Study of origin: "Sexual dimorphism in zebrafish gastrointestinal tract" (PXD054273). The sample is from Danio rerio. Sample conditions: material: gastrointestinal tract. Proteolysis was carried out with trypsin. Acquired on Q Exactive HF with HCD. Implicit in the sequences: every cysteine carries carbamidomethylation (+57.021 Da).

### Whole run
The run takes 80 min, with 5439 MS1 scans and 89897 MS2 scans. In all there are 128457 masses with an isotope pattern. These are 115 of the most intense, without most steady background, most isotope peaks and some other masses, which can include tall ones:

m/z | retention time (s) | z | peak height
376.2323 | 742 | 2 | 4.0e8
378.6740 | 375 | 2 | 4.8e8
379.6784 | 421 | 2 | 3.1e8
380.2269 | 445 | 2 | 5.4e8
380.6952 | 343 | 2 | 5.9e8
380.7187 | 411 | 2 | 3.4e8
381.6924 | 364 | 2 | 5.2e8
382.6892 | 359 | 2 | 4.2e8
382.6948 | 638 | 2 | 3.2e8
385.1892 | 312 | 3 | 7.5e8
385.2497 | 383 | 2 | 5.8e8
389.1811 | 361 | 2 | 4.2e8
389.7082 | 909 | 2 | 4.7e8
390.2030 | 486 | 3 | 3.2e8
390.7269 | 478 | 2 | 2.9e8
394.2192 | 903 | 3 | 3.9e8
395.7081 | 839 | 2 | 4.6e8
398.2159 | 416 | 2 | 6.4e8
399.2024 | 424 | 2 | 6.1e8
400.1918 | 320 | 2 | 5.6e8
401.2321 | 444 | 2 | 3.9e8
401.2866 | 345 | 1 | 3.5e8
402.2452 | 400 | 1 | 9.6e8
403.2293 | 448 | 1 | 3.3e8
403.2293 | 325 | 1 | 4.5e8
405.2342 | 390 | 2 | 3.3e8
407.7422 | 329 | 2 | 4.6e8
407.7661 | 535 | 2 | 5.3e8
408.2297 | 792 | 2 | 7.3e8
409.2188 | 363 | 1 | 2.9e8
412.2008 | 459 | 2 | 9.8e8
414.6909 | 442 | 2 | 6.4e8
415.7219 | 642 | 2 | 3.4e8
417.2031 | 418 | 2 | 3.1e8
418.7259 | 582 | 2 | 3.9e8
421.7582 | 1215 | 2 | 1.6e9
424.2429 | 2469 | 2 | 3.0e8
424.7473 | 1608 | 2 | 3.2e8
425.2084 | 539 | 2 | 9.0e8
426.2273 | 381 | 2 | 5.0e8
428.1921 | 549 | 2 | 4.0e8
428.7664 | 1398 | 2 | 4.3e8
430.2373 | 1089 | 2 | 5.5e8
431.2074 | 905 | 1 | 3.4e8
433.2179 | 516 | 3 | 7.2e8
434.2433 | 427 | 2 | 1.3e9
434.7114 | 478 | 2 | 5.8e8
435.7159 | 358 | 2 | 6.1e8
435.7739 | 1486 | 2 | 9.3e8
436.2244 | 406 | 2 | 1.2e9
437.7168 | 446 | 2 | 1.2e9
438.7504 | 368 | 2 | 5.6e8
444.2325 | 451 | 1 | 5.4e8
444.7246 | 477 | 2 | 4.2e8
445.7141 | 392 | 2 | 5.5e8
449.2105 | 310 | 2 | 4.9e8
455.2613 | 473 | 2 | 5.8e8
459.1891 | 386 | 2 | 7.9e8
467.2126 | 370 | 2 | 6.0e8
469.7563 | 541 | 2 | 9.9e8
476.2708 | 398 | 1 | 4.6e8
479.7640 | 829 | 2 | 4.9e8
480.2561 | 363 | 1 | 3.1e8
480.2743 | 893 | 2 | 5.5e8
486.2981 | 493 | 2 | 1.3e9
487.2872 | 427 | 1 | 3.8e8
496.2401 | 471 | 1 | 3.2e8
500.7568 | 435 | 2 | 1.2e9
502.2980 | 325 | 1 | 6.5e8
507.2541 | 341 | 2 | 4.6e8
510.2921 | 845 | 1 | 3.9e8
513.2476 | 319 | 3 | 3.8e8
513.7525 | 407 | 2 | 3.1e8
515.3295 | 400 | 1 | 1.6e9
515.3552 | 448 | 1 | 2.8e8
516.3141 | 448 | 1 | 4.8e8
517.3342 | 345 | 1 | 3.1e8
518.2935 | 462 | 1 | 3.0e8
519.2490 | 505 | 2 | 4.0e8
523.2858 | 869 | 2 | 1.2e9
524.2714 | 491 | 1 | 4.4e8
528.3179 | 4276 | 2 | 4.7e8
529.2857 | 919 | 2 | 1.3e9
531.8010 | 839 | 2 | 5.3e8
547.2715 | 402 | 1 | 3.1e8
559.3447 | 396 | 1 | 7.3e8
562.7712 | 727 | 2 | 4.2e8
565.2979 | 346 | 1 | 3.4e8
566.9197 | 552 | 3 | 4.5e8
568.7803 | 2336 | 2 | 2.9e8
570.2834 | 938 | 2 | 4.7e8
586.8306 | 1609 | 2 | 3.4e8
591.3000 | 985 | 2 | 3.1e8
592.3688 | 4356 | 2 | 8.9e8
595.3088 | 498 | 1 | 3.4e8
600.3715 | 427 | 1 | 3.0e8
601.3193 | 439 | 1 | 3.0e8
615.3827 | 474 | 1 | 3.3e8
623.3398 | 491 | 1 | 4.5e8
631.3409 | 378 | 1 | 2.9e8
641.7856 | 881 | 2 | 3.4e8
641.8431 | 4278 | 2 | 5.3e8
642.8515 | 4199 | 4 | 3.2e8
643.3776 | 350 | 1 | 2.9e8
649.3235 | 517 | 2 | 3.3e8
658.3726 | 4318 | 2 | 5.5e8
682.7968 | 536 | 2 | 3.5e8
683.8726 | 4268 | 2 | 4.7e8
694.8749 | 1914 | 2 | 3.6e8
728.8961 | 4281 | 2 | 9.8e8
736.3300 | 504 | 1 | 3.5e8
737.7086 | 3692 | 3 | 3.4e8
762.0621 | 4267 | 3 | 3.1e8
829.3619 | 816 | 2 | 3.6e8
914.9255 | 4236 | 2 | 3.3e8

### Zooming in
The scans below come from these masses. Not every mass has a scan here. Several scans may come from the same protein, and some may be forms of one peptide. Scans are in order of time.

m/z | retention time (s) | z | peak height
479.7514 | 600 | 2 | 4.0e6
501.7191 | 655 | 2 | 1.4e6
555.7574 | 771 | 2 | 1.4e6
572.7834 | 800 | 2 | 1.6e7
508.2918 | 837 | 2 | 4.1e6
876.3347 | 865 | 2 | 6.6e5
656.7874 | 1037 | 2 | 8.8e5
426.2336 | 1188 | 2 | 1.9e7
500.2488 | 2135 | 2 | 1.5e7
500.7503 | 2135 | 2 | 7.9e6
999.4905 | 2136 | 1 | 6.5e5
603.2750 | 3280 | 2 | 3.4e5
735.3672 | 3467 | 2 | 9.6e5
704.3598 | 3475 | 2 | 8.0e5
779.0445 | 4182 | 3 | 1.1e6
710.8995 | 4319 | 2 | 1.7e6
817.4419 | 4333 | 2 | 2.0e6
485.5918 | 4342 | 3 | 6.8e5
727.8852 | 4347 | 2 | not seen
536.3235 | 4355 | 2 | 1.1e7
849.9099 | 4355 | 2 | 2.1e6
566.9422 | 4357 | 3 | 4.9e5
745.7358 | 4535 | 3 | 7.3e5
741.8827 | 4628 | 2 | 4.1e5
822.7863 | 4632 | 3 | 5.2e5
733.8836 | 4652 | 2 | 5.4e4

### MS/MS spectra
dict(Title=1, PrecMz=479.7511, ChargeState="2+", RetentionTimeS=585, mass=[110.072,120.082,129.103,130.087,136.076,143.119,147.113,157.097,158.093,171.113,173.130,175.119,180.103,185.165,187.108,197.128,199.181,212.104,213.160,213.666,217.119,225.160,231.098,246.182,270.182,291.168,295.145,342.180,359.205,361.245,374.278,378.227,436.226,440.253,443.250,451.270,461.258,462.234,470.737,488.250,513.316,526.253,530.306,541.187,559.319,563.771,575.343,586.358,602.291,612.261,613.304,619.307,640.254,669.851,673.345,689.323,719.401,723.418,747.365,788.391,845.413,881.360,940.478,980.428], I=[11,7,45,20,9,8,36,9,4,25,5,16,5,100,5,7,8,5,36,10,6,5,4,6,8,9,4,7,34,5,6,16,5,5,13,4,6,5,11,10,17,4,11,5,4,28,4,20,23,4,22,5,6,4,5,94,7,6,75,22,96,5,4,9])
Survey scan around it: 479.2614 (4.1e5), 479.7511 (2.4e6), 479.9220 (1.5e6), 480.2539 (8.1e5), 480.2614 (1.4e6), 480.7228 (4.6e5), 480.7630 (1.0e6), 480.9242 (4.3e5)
Fragment ions: y1 (175.119); y3 (359.205); y4 (488.250); y5 (602.291); y6 (689.323); y7 (788.391); y8 (845.413); b2 (171.113); b3 (270.182); y1-17 (158.093); y3-17 (342.180); a2 (143.119)
Putative peptide: IGVSNEPSR 99%
From: Collagen alpha-6(VI) chain isoform X1 (LOC100535278, A0AC58H351)

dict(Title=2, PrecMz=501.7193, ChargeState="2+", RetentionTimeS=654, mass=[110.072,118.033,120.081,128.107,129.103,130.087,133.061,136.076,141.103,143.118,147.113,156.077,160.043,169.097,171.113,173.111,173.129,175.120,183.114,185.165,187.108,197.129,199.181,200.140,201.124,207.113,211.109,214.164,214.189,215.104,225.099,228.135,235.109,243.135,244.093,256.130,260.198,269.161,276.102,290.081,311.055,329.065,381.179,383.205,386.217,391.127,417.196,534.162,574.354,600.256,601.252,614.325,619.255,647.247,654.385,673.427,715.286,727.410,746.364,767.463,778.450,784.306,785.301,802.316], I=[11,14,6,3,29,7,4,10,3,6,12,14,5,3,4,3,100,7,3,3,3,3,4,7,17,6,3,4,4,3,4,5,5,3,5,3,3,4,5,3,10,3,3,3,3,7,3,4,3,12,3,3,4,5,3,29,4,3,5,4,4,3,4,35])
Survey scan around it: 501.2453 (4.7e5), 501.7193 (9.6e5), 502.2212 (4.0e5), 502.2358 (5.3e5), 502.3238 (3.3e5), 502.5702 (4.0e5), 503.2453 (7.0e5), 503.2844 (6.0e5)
Fragment ions: y1 (156.077); y2 (269.161); y3 (383.205); y5 (600.256); y6 (715.286); y7 (802.316); b2 (201.124); y7-18 (784.306); b2-18 (183.114); a2 (173.129); internal NI-28 (200.140); internal NI (228.135); imm. H (110.072)
Putative peptide: SISDGCNIH 99%
From: Collagen alpha-6(VI) chain isoform X1 (LOC100535278, A0AC58H351)

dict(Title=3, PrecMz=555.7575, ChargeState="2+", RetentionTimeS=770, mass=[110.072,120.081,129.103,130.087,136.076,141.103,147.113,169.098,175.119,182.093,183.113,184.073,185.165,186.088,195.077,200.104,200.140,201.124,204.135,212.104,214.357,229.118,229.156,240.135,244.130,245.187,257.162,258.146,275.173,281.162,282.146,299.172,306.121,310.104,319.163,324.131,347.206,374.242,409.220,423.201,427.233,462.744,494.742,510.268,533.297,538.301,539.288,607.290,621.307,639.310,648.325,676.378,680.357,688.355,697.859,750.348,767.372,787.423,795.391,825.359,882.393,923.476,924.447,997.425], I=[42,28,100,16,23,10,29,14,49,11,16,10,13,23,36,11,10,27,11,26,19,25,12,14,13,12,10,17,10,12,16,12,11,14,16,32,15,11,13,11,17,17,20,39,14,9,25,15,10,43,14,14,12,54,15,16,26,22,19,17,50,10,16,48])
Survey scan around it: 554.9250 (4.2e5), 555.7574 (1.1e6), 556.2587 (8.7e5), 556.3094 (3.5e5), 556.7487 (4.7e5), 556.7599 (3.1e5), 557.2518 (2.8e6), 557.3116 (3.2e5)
Fragment ions: y1 (175.119); y3 (347.206); y4 (510.268); y5 (639.310); y6 (767.372); y7 (882.393); y8 (997.425); b2 (229.118); y5-18 (621.307); y6-17 (750.348); a2 (201.124); imm. Y (136.076)
Putative peptide: LDDQEYATR 99%
From: Collagen alpha-6(VI) chain isoform X1 (LOC100535278, A0AC58H351)

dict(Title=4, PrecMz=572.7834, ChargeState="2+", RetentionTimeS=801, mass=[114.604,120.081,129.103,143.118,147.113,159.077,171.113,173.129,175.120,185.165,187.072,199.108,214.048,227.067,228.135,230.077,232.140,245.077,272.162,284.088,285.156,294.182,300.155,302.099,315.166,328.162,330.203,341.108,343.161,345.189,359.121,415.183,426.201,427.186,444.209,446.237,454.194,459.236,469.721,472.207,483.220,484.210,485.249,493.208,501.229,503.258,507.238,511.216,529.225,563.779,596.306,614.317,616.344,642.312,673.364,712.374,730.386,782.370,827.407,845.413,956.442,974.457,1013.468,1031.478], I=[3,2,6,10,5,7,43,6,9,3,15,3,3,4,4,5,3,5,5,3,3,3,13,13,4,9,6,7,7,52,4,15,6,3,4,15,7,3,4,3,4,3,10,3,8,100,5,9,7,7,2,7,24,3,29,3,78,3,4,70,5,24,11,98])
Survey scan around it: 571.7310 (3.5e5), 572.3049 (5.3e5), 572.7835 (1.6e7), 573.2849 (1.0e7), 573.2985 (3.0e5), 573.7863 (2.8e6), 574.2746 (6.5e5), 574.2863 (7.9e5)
Fragment ions: y1 (175.120); y2 (232.140); y3 (345.189); y4 (446.237); y5 (503.258); y6 (616.344); y7 (673.364); y8 (730.386); y9 (845.413); y10 (974.457); y11 (1031.478); b2 (171.113); b3 (300.155); b4 (415.183); b5 (472.207); b6 (529.225); b7 (642.312); y3-17 (328.162); y5-18 (485.249); y8-18 (712.374); y9-18 (827.407); y10-18 (956.442); y11-18 (1013.468); y11-18^2+ (507.238); b5-18 (454.194); b6-18 (511.216); b9-18 (782.370); a2 (143.118); a3 (272.162); a5 (444.209); a6 (501.229); a7 (614.317); precursor-18^2+ (563.779); internal GT (159.077); internal GE (187.072); internal ED-18 (227.067); internal GGL (228.135); internal DGG (230.077); internal ED (245.077); internal GED-18 (284.088); internal GGLG (285.156); internal GED (302.099); internal DGGL (343.161); internal GEDG (359.121)
Putative peptide: IGEDGGLGTP[Oxidation]GR 90%
From: Collagen alpha-6(VI) chain isoform X1 (LOC100535278, A0AC58H351)

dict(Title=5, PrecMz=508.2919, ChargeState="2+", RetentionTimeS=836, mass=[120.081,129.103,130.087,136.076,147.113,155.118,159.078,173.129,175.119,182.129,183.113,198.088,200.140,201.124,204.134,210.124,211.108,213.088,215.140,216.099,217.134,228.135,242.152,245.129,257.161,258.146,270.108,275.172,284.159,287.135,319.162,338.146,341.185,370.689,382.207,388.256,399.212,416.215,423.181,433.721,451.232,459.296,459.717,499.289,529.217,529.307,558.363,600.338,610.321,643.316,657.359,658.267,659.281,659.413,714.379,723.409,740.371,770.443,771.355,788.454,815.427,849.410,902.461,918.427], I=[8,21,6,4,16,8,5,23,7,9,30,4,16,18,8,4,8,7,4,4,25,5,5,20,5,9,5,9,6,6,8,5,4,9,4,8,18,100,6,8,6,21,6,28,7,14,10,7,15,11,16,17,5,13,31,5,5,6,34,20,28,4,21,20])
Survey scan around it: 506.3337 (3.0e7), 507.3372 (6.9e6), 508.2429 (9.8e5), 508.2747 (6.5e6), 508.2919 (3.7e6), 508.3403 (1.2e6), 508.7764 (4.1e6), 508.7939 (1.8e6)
Fragment ions: y1 (147.113); y2 (275.172); y3 (388.256); y4 (459.296); y5 (558.363); y6 (659.413); y7 (788.454); b2 (228.135); y1-18 (129.103); y1-17 (130.087); y2-18 (257.161); y2-17 (258.146); y7-18 (770.443); b2-18 (210.124); b2-17 (211.108); b6-18 (610.321); b7-18 (723.409); a2 (200.140); precursor-18^2+ (499.289)
Putative peptide: QVETVALQK 99%
From: Collagen alpha-6(VI) chain isoform X1 (LOC100535278, A0AC58H351)

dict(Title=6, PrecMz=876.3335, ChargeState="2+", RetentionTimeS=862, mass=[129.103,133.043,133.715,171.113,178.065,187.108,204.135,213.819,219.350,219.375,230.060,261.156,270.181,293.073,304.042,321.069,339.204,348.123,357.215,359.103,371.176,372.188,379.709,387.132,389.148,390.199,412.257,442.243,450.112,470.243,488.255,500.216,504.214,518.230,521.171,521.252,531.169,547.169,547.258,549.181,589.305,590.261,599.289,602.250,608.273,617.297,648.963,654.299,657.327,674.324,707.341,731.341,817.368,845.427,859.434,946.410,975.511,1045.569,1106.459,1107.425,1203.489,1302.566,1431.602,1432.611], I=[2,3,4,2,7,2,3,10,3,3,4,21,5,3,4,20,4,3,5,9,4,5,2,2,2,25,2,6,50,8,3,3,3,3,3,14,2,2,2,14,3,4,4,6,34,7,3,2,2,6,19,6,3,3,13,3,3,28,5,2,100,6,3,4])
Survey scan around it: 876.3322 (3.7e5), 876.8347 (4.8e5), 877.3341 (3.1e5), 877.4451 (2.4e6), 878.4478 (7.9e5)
Fragment ions: y4 (442.243); y7 (657.327); y8 (817.368); y9 (946.410); y11 (1203.489); y11^2+ (602.250); y12 (1302.566); y13 (1431.602); b2 (321.069); b3 (450.112); b4 (549.181); b4-18 (531.169); a1 (133.043); a2 (293.073); internal PCE (387.132); internal CEV (389.148); internal PCEC (547.169); y13 iso1 (1432.611)
Putative peptide: CCEVPCECSGAP[Oxidation]GPR 65%
From: Collagen alpha-6(VI) chain isoform X1 (LOC100535278, A0AC58H351), if the peptide is right

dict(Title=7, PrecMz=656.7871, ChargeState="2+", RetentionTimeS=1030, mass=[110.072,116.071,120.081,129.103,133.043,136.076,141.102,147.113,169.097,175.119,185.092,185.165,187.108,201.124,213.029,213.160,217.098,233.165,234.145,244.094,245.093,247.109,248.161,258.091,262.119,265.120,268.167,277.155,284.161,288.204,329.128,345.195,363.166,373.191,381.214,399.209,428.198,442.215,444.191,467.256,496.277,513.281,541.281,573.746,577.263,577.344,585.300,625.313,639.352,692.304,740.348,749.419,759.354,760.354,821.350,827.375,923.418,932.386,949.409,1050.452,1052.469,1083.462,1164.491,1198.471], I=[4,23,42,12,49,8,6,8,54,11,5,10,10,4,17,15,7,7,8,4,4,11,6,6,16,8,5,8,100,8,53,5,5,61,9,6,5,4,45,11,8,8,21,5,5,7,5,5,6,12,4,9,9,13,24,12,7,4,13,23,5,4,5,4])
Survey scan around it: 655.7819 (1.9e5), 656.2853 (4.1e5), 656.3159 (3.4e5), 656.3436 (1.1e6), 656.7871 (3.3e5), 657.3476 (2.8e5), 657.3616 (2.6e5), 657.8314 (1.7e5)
Fragment ions: y1 (175.119); y2 (288.204); y5 (692.304); y6 (821.350); y7 (949.409); y8 (1050.452); y9 (1164.491); b2 (262.119); b3 (363.166); y7-17 (932.386); y9-18^2+ (573.746); b2-17 (245.093); imm. F (120.081); imm. C(cam) (133.043)
Putative peptide: FNTQEDCEIR isolated at M+1 99%
From: Collagen alpha-6(VI) chain isoform X1 (LOC100535278, A0AC58H351)

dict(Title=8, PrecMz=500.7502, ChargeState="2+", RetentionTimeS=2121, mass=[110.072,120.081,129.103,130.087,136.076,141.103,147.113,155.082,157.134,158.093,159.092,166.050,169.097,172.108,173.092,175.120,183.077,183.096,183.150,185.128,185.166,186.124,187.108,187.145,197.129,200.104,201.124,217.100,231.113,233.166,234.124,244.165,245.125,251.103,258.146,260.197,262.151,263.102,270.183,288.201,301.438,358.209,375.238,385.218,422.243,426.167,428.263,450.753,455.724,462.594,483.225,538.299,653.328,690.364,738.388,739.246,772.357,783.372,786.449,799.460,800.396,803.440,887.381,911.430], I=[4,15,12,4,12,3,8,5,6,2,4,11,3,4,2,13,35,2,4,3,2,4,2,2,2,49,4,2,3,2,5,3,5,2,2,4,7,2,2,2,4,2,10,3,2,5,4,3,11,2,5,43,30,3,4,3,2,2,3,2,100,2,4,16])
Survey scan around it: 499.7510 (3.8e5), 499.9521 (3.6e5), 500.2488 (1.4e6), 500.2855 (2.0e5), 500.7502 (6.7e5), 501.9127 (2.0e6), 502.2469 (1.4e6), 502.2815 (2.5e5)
Fragment ions: y1 (175.120); y2 (262.151); y3 (375.238); y4 (538.299); y5 (653.328); y6 (800.396); b2 (200.104); y1-17 (158.093); y2-17 (245.125); y3-17 (358.209); y6-17 (783.372); y7-17 (911.430); y7-18^2+ (455.724); b2-17 (183.077); a2 (172.108); internal LS (201.124); internal FD (263.102); internal FDY (426.167); imm. F (120.081); imm. Y (136.076)
Putative peptide: AQFDYLSR isolated at M+1 99%
From: Collagen alpha-6(VI) chain isoform X1 (LOC100535278, A0AC58H351)

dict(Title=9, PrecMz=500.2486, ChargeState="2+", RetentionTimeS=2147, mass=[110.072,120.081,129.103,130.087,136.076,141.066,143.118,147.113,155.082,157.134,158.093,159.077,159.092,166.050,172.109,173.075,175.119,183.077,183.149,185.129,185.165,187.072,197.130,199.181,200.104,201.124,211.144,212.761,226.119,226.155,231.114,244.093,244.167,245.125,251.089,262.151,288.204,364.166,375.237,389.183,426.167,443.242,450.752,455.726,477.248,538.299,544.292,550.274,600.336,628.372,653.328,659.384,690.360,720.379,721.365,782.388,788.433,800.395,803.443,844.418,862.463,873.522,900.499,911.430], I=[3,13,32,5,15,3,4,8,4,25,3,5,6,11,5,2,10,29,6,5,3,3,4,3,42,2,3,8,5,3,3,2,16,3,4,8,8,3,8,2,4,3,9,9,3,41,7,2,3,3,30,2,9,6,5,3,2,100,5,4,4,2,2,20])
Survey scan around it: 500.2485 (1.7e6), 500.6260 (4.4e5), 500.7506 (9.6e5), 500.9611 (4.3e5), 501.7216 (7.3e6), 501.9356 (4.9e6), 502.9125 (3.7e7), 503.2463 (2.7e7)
Fragment ions: y1 (175.119); y2 (262.151); y3 (375.237); y4 (538.299); y5 (653.328); y6 (800.395); b2 (200.104); y1-17 (158.093); y2-17 (245.125); y6-18 (782.388); y7-17 (911.430); y7-18^2+ (455.726); b2-17 (183.077); a2 (172.109); internal LS (201.124); internal FDY (426.167); imm. F (120.081); imm. Y (136.076)
Putative peptide: AQFDYLSR 99%
From: Collagen alpha-6(VI) chain isoform X1 (LOC100535278, A0AC58H351)

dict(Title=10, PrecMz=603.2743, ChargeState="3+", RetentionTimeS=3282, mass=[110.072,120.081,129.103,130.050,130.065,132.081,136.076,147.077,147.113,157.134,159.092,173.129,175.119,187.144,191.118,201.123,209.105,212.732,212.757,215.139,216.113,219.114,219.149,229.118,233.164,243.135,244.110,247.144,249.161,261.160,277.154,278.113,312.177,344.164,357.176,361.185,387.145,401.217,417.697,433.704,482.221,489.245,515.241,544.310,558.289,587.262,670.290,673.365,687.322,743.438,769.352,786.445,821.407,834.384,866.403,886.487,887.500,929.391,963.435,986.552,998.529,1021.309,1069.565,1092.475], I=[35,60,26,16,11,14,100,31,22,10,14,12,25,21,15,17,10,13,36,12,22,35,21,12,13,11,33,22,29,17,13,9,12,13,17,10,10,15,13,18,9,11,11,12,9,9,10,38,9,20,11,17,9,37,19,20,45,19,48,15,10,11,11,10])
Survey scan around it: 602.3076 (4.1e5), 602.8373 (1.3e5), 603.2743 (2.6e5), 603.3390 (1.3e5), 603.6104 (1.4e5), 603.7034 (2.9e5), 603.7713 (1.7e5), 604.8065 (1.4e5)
Fragment ions: no assignments
Putative peptide: none found

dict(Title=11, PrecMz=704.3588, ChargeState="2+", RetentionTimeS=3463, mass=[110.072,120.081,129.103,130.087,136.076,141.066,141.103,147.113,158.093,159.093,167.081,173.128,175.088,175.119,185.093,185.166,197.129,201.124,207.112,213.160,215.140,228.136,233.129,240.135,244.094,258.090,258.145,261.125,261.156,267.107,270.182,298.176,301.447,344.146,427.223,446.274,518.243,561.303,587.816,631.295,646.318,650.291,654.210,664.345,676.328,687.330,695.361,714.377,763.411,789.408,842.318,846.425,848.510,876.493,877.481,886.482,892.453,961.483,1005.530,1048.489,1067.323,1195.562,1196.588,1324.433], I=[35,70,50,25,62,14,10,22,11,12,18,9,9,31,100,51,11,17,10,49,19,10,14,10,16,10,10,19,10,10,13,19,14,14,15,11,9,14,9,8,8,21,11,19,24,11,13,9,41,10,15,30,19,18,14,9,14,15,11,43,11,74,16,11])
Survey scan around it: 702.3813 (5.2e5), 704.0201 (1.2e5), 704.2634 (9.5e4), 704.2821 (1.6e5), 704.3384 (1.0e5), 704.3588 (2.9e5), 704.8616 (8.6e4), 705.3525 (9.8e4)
Fragment ions: y1 (175.119); y4 (446.274); y5 (561.303); y6 (676.328); y7 (789.408); y8 (846.425); y10 (1048.489); y11 (1195.562); b2 (213.160); y1-17 (158.093); b7-18 (714.377); a2 (185.166); precursor-18^2+ (695.361); internal LDD (344.146); imm. F (120.081)
Putative peptide: IVFSDGLDDSIAR 99%
From: Collagen alpha-6(VI) chain isoform X1 (LOC100535278, A0AC58H351)

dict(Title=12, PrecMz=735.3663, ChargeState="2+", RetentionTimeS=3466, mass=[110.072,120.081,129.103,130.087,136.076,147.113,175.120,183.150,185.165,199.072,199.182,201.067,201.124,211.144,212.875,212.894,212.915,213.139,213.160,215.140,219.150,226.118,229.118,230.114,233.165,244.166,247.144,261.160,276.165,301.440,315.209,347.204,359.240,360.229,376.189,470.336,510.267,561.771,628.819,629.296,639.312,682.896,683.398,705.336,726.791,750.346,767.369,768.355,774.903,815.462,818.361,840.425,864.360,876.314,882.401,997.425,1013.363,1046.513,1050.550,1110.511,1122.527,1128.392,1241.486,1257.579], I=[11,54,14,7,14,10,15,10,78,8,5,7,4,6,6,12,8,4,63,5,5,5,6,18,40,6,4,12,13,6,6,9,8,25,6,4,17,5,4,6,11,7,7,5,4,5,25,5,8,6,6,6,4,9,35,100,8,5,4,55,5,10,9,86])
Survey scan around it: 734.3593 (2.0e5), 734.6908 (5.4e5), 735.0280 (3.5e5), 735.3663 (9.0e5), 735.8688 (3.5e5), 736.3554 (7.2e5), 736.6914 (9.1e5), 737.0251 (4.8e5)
Against scan 3, the neutral mass is about 359.22 Da heavier. The peaks in common include scan 3's y1, y3, y4, y5, y6, y7 and y8.
Fragment ions: y1 (175.120); y2 (276.165); y3 (347.204); y4 (510.267); y5 (639.312); y6 (767.369); y7 (882.401); y8 (997.425); y9 (1110.511); y10 (1257.579); y10^2+ (629.296); b2 (213.160); b3 (360.229); y6-17 (750.346); a2 (185.165); internal LD-28 (201.124); internal VF-28 (219.150); internal LD (229.118); internal FL-28 (233.165); internal VF (247.144); internal FL (261.160); internal FLD (376.189); imm. F (120.081); imm. Y (136.076)
Putative peptide: LVFLDDQEYATR 99%
From: Collagen alpha-6(VI) chain isoform X1 (LOC100535278, A0AC58H351)

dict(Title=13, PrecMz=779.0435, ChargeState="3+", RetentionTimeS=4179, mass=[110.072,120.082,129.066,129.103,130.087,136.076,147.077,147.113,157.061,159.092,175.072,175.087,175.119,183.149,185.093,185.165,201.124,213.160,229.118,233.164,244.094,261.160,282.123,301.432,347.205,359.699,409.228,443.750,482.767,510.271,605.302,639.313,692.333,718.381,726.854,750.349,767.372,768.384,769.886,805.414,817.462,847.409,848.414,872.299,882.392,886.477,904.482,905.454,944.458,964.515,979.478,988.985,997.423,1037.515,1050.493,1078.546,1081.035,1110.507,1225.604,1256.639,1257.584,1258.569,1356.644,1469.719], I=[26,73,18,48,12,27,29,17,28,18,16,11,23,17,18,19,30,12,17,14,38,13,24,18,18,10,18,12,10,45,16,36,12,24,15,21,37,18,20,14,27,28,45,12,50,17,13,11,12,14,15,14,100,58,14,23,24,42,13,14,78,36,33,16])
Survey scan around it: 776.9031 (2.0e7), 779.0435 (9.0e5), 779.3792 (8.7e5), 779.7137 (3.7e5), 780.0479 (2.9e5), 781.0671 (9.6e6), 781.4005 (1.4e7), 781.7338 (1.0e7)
Against scan 12, the neutral mass is about 865.39 Da heavier. Recurring here: scan 12's y3, y4, y5, y6, y7, y8, y9 and y10. Moved by the same mass: scan 12's b2 to 1078.546 (b10 here), b3 to 1225.604 (b11 here).
Fragment ions: y1 (175.119); y3 (347.205); y4 (510.271); y5 (639.313); y6 (767.372); y7 (882.392); y8 (997.423); y9 (1110.507); y10 (1257.584); y11 (1356.644); y12 (1469.719); y16^2+ (988.985); y17^2+ (1037.515); y18^2+ (1081.035); b2 (175.072); b9 (979.478); b10 (1078.546); b11 (1225.604); y6-17 (750.349); y12-17^2+ (726.854); b2-18 (157.061); b3-18 (244.094); a2 (147.077); internal SP (185.093); internal LV-28 (185.165); internal LD-28 (201.124); internal LV (213.160); internal LD (229.118); internal FL-28 (233.164); internal FL (261.160); internal PLEQH (605.302); imm. H (110.072); imm. F (120.082); imm. Y (136.076)
Putative peptide: SSSPLEQHLVFLDDQEYATR 99%
From: Collagen alpha-6(VI) chain isoform X1 (LOC100535278, A0AC58H351)

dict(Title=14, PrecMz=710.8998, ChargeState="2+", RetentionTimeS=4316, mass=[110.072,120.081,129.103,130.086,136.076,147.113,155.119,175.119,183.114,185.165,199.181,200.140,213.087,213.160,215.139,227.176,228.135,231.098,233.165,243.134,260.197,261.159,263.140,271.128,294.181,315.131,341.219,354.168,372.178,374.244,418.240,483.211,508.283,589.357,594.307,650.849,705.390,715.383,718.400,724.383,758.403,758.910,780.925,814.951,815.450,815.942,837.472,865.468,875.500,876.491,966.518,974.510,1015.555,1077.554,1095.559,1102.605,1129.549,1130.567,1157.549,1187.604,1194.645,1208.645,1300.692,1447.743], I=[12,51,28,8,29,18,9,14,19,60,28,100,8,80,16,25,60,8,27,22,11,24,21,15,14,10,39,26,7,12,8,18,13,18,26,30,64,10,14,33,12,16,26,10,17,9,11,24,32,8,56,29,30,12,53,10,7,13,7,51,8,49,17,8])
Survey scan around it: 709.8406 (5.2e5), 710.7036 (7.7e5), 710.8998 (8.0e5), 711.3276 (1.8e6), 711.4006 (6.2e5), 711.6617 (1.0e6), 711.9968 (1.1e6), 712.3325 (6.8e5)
Fragment ions: y1 (147.113); y2 (260.197); y5 (589.357); y6 (718.400); y7 (865.468); y8 (966.518); y9 (1095.559); y10 (1208.645); b2 (213.160); y1-18 (129.103); y1-17 (130.086); y9-18 (1077.554); a2 (185.165); imm. F (120.081)
Putative peptide: VLIETFESLELK 99%
From: Collagen alpha-6(VI) chain isoform X1 (LOC100535278, A0AC58H351)

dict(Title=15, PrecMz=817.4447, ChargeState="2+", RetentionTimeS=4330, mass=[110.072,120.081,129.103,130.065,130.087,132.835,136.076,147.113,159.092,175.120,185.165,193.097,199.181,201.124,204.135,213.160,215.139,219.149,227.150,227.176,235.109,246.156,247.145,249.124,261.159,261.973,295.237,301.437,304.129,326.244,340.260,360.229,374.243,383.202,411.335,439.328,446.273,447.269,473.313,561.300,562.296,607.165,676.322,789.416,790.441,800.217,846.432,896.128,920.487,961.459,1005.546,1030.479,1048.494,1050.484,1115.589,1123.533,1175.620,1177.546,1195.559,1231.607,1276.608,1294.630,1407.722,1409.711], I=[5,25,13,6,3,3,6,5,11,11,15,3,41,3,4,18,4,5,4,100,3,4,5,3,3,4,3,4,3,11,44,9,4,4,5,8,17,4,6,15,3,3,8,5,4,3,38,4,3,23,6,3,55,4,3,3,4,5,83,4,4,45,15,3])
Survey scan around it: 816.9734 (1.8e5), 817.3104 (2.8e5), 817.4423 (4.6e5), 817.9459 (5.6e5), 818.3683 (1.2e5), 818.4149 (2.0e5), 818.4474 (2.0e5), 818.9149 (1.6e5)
Compared with scan 11, the neutral mass is about 226.17 Da heavier. The peaks in common include scan 11's y1, y4, y5, y6, y7, y8, y10 and y11. Shifted by that mass: that scan's b2 to 439.328 (b4 here).
Fragment ions: y1 (175.120); y2 (246.156); y4 (446.273); y5 (561.300); y6 (676.322); y7 (789.416); y8 (846.432); y9 (961.459); y10 (1048.494); y11 (1195.559); y12 (1294.630); y13 (1407.722); b2 (227.176); b3 (340.260); b4 (439.328); y10-18 (1030.479); y11-18 (1177.546); y12-18 (1276.608); a2 (199.181); a4 (411.335); internal IV-28 (185.165); internal SI (201.124); internal IV (213.160); internal VF-28 (219.149); internal FS (235.109); internal VF (247.145); internal LIV (326.244); internal IVF (360.229); internal LIVF (473.313); imm. F (120.081)
Putative peptide: ILIVFSDGLDDSIAR 99%
From: Collagen alpha-6(VI) chain isoform X1 (LOC100535278, A0AC58H351)

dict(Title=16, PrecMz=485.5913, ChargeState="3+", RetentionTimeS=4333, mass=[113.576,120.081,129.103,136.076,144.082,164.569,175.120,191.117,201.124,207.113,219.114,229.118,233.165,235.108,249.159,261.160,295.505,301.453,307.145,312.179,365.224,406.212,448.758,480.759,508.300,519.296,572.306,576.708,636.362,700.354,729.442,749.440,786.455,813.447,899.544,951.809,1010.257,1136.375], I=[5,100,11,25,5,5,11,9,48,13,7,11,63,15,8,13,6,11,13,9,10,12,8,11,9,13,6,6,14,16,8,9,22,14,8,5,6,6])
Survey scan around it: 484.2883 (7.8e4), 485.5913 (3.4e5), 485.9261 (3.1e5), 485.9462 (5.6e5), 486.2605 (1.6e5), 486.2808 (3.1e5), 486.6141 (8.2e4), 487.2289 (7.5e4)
Fragment ions: y1 (175.120); y2 (312.179); y5 (700.354); y6 (813.447); y7^2+ (480.759); b2 (261.160); y4-64 (508.300); y5-64 (636.362); y6-64 (749.440); y7-64^2+ (448.758); b3-18 (406.212); a2 (233.165); internal AF-28 (191.117); internal YA-28 (207.113); internal AF (219.114); internal YA (235.108); imm. F (120.081); imm. Y (136.076)
Putative peptide: FLYAFLQM[Oxidation]LHR 99%
From: Collagen alpha-6(VI) chain isoform X1 (LOC100535278, A0AC58H351)

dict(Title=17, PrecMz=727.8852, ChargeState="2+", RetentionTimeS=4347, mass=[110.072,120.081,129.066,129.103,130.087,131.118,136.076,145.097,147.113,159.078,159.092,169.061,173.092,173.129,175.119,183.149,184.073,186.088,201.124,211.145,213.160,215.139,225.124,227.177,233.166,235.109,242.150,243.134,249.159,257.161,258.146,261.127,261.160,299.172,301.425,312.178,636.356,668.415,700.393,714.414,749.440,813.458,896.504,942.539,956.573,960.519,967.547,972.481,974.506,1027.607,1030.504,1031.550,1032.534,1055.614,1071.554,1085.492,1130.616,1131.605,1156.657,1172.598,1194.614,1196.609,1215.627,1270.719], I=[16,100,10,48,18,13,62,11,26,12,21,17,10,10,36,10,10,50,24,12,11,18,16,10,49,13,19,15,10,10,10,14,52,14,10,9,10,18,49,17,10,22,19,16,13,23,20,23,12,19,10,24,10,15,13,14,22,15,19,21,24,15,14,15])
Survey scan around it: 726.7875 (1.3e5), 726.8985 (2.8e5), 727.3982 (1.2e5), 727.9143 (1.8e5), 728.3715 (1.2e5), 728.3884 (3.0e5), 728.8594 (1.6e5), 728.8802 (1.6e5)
The same neutral mass as scan 16, at another charge and at about the same time. Shared peaks include scan 16's b2, y1 and y2.
Fragment ions: y1 (175.119); y2 (312.178); y7 (960.519); y8 (1031.550); y9 (1194.614); b2 (261.160); b8 (1030.504); y5-64 (636.356); y6-64 (749.440); y8-64 (967.547); y9-64 (1130.616); a2 (233.166); imm. H (110.072); imm. F (120.081); imm. Y (136.076)
Putative peptide: FLYAFLQM[Oxidation]LHR 99%
From: Collagen alpha-6(VI) chain isoform X1 (LOC100535278, A0AC58H351)

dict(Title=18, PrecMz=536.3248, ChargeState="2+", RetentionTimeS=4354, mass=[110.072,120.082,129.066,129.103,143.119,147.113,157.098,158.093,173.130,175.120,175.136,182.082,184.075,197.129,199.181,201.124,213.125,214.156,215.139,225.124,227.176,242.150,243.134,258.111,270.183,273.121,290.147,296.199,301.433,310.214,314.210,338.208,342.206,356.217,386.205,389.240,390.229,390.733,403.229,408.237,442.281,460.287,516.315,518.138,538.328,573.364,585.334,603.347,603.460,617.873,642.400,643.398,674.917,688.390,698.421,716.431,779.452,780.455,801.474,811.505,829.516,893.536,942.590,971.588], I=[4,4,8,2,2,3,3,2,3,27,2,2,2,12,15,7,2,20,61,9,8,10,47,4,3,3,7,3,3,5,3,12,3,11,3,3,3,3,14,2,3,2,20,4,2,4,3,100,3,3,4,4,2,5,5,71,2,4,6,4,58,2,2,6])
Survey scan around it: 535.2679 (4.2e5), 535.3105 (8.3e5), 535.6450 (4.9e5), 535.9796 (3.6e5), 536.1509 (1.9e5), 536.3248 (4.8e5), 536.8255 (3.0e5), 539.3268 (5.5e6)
Fragment ions: y1 (175.120); y2 (290.147); y3 (403.229); y4 (516.315); y5 (603.347); y6 (716.431); y7 (829.516); b2 (243.134); b3 (356.217); y1-17 (158.093); y2-17 (273.121); y3-17 (386.205); y5-18 (585.334); y6-18 (698.421); y7-18 (811.505); b2-18 (225.124); b3-18 (338.208); b5-18 (538.328); a2 (215.139); internal LS-28 (173.130); internal LL-28 (199.181); internal LS (201.124); internal LL (227.176); internal LLS-18 (296.199); internal LLS (314.210); internal LLD (342.206)
Putative peptide: ELLLSLLDR 99%
From: Collagen alpha-6(VI) chain isoform X1 (LOC100535278, A0AC58H351)

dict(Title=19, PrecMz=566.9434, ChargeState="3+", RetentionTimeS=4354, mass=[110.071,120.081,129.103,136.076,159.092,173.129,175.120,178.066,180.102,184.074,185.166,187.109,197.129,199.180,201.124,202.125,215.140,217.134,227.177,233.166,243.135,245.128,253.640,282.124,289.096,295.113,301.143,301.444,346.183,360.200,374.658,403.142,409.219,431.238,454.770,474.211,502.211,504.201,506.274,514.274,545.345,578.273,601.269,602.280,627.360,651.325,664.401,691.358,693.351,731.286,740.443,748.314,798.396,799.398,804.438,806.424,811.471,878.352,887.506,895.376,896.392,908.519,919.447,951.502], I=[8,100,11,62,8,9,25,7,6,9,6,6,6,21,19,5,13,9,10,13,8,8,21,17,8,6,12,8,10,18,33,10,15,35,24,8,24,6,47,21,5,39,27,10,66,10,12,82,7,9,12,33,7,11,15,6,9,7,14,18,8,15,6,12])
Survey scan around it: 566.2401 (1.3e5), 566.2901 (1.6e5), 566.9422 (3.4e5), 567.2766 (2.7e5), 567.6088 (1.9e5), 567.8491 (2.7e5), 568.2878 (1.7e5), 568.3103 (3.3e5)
Fragment ions: y1 (175.120); y3 (360.200); y4 (431.238); y5 (578.273); y6 (691.358); y6^2+ (346.183); y7 (804.438); y8 (951.502); b2 (289.096); b3 (403.142); b4 (502.211); b5 (601.269); b6 (748.314); b7 (895.376); y5-64 (514.274); y6-64 (627.360); y7-64 (740.443); y8-64 (887.506); b6-17 (731.286); b7-17 (878.352); a4 (474.211); internal IL-28 (199.180); internal IL (227.177); internal M[Oxidation]F (295.113); imm. F (120.081)
Putative peptide: CQNVVM[Oxidation]FILM[Oxidation]AGQR 99%
From: Collagen alpha-6(VI) chain isoform X1 (LOC100535278, A0AC58H351)

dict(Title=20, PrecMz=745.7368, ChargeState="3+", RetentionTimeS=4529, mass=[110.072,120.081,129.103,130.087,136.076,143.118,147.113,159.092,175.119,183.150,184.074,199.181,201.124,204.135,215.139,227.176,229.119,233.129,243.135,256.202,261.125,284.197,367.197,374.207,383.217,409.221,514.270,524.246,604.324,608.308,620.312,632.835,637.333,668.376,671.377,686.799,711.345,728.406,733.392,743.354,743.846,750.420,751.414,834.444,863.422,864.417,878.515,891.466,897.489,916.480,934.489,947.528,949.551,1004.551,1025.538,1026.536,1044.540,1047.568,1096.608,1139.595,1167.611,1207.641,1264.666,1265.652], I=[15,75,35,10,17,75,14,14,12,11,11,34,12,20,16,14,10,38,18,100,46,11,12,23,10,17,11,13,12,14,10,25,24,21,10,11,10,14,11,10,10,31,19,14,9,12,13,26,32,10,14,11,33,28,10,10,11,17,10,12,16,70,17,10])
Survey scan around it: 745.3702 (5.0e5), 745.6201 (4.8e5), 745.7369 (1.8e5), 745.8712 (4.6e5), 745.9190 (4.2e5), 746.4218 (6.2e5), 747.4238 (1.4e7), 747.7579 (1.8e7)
Fragment ions: y1 (175.119); y3 (409.221); y4 (524.246); y5 (637.333); y6 (750.420); y7 (897.489); y8 (1025.538); y9 (1139.595); b6 (668.376); b7^2+ (383.217); b8 (878.515); b9 (949.551); b10 (1096.608); y5-17 (620.312); y6-17 (733.392); y6-17^2+ (367.197); b7-18^2+ (374.207); imm. F (120.081); y8 iso1 (1026.536)
Putative peptide: ALRPTEPLAFNQFLLDSFR 99%
From: Collagen alpha-6(VI) chain isoform X1 (LOC100535278, A0AC58H351)

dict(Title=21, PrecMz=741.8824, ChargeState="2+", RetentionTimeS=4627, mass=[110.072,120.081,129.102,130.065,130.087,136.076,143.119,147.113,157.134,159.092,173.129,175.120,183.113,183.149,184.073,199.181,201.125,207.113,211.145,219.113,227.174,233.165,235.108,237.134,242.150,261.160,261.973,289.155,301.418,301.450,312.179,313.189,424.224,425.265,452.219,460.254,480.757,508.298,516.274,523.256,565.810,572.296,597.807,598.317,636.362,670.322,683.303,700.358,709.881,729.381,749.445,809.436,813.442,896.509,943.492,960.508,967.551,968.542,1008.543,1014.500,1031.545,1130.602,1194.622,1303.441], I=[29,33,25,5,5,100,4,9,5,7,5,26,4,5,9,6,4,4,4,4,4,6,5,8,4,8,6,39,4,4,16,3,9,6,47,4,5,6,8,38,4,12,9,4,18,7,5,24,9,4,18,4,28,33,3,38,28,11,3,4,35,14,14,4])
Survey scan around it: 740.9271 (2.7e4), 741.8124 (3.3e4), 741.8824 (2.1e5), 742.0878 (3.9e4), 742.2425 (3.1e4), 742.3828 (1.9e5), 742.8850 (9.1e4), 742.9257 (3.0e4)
Against scan 17, this peptide measures about 27.99 Da heavier. Recurring here: scan 17's y1, y2, y7, y8 and y9. Shifted by that mass: scan 17's b2 to 289.155.
Fragment ions: y1 (175.120); y2 (312.179); y3 (425.265); y4 (572.296); y5 (700.358); y6 (813.442); y7 (960.508); y7^2+ (480.757); y8 (1031.545); y8^2+ (516.274); y9 (1194.622); y9^2+ (597.807); b2 (289.155); b3 (452.219); b4 (523.256); b5 (670.322); y4-64 (508.298); y5-64 (636.362); y6-64 (749.445); y7-64 (896.509); y7-17 (943.492); y8-64 (967.551); y9-64^2+ (565.810); a2 (261.160); a3 (424.224); precursor-64^2+ (709.881); internal YA-28 (207.113); internal AF (219.113); internal YA (235.108); internal LQ (242.150); internal AFLQ (460.254); imm. H (110.072); imm. F (120.081); imm. Y (136.076)
Putative peptide: [Formyl]-FLYAFLQM[Oxidation]LHR 90%
From: Collagen alpha-6(VI) chain isoform X1 (LOC100535278, A0AC58H351)

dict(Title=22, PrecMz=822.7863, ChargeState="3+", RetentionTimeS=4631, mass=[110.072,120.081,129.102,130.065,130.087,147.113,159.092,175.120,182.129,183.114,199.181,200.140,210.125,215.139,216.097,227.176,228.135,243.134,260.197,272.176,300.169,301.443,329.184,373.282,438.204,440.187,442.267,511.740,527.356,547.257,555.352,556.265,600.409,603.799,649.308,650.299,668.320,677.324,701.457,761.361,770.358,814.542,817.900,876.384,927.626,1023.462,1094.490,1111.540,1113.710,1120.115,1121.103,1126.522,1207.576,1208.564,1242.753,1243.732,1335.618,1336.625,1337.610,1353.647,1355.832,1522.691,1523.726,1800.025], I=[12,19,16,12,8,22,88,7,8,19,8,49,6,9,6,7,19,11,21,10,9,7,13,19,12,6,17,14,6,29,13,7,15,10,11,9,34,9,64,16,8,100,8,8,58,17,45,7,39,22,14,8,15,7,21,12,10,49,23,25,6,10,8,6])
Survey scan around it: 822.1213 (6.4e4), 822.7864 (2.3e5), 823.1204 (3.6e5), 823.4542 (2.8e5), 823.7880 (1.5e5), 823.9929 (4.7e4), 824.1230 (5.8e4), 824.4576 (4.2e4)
Fragment ions: y1 (147.113); y2 (260.197); y3 (373.282); y5 (600.409); y6 (701.457); y7 (814.542); y8 (927.626); y9 (1113.710); y10 (1242.753); y11 (1355.832); y15 (1800.025); y20^2+ (1120.115); b2 (228.135); b11^2+ (556.265); b13 (1353.647); b13^2+ (677.324); y1-18 (129.102); y1-17 (130.087); b2-18 (210.125); b7-18 (649.308); b9-17 (876.384); b9-18^2+ (438.204); b10-17 (1023.462); b10-18^2+ (511.740); b11-17 (1094.490); b11-18^2+ (547.257); b12-17 (1207.576); b12-18^2+ (603.799); b13-17 (1336.625); b13-18^2+ (668.320); b14-17 (1522.691); b14-18^2+ (761.361); b15-18^2+ (817.900); a2 (200.140); internal LI-28 (199.181); internal IT (215.139); internal TN (216.097); internal LI (227.176); internal LE (243.134); internal WL-28 (272.176); internal WL (300.169); internal ITN (329.184); internal LITN (442.267); imm. H (110.072); imm. F (120.081); imm. W (159.092)
Putative peptide: QVGGTSHPEFALEWLITNIILK 99%
From: Collagen alpha-6(VI) chain isoform X1 (LOC100535278, A0AC58H351)

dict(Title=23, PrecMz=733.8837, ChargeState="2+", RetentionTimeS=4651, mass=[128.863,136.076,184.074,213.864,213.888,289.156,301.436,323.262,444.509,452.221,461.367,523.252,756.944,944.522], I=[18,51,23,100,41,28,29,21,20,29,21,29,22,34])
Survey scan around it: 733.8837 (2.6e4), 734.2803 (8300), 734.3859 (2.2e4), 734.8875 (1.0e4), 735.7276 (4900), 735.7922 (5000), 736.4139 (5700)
Fragment ions: y7 (944.522); b2 (289.156); b3 (452.221); b4 (523.252); imm. Y (136.076)
Putative peptide: [Formyl]-FLYAFLQMLHR 35%
From: Collagen alpha-6(VI) chain isoform X1 (LOC100535278, A0AC58H351), if the peptide is right

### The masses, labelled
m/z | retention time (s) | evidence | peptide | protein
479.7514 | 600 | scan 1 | IGVSNEPSR | Collagen alpha-6(VI) chain isoform X1 (A0AC58H351)
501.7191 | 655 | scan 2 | SISDGCNIH | Collagen alpha-6(VI) chain isoform X1 (A0AC58H351)
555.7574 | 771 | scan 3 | LDDQEYATR | Collagen alpha-6(VI) chain isoform X1 (A0AC58H351)
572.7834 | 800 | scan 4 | IGEDGGLGTP[Oxidation]GR | Collagen alpha-6(VI) chain isoform X1 (A0AC58H351)
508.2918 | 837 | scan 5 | QVETVALQK | Collagen alpha-6(VI) chain isoform X1 (A0AC58H351)
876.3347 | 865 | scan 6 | CCEVPCECSGAP[Oxidation]GPR (uncertain) | Collagen alpha-6(VI) chain isoform X1 (A0AC58H351), if the peptide is right
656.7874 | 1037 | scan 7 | FNTQEDCEIR isolated at M+1 | Collagen alpha-6(VI) chain isoform X1 (A0AC58H351)
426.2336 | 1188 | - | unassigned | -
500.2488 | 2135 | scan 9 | AQFDYLSR | Collagen alpha-6(VI) chain isoform X1 (A0AC58H351)
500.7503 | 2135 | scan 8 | AQFDYLSR isolated at M+1 | Collagen alpha-6(VI) chain isoform X1 (A0AC58H351)
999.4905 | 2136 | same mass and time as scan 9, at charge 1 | AQFDYLSR | Collagen alpha-6(VI) chain isoform X1 (A0AC58H351)
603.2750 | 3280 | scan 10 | unassigned | -
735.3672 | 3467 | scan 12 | LVFLDDQEYATR | Collagen alpha-6(VI) chain isoform X1 (A0AC58H351)
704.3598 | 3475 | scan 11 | IVFSDGLDDSIAR | Collagen alpha-6(VI) chain isoform X1 (A0AC58H351)
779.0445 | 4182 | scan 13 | SSSPLEQHLVFLDDQEYATR | Collagen alpha-6(VI) chain isoform X1 (A0AC58H351)
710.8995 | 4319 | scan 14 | VLIETFESLELK | Collagen alpha-6(VI) chain isoform X1 (A0AC58H351)
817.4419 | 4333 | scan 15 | ILIVFSDGLDDSIAR | Collagen alpha-6(VI) chain isoform X1 (A0AC58H351)
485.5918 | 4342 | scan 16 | FLYAFLQM[Oxidation]LHR | Collagen alpha-6(VI) chain isoform X1 (A0AC58H351)
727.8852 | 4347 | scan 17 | FLYAFLQM[Oxidation]LHR | Collagen alpha-6(VI) chain isoform X1 (A0AC58H351)
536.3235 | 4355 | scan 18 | ELLLSLLDR | Collagen alpha-6(VI) chain isoform X1 (A0AC58H351)
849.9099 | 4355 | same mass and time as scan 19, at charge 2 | CQNVVM[Oxidation]FILM[Oxidation]AGQR | Collagen alpha-6(VI) chain isoform X1 (A0AC58H351)
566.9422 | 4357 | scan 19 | CQNVVM[Oxidation]FILM[Oxidation]AGQR | Collagen alpha-6(VI) chain isoform X1 (A0AC58H351)
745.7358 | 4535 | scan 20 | ALRPTEPLAFNQFLLDSFR | Collagen alpha-6(VI) chain isoform X1 (A0AC58H351)
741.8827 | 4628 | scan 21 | [Formyl]-FLYAFLQM[Oxidation]LHR | Collagen alpha-6(VI) chain isoform X1 (A0AC58H351)
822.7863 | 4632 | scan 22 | QVGGTSHPEFALEWLITNIILK | Collagen alpha-6(VI) chain isoform X1 (A0AC58H351)
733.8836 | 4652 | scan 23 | [Formyl]-FLYAFLQMLHR (only a guess) | Collagen alpha-6(VI) chain isoform X1 (A0AC58H351), if the peptide is right

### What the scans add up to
- Scans 1, 2, 3, 4, 5, 7, 8, 9, 11, 12, 13, 14, 15, 16, 17, 18, 19, 20, 21 and 22: 17 peptides of Collagen alpha-6(VI) chain isoform X1 (LOC100535278, A0AC58H351). These scans cover residues 1549-1560, 1576-1584, 1665-1683, 1695-1709, 1765-1773, 1936-1947, 2373-2390, 2436-2457, 2480-2487, 2491-2504, 2514-2544 and 2751-2760 of its 2774 residues. Scans 6 and 23 may belong here too.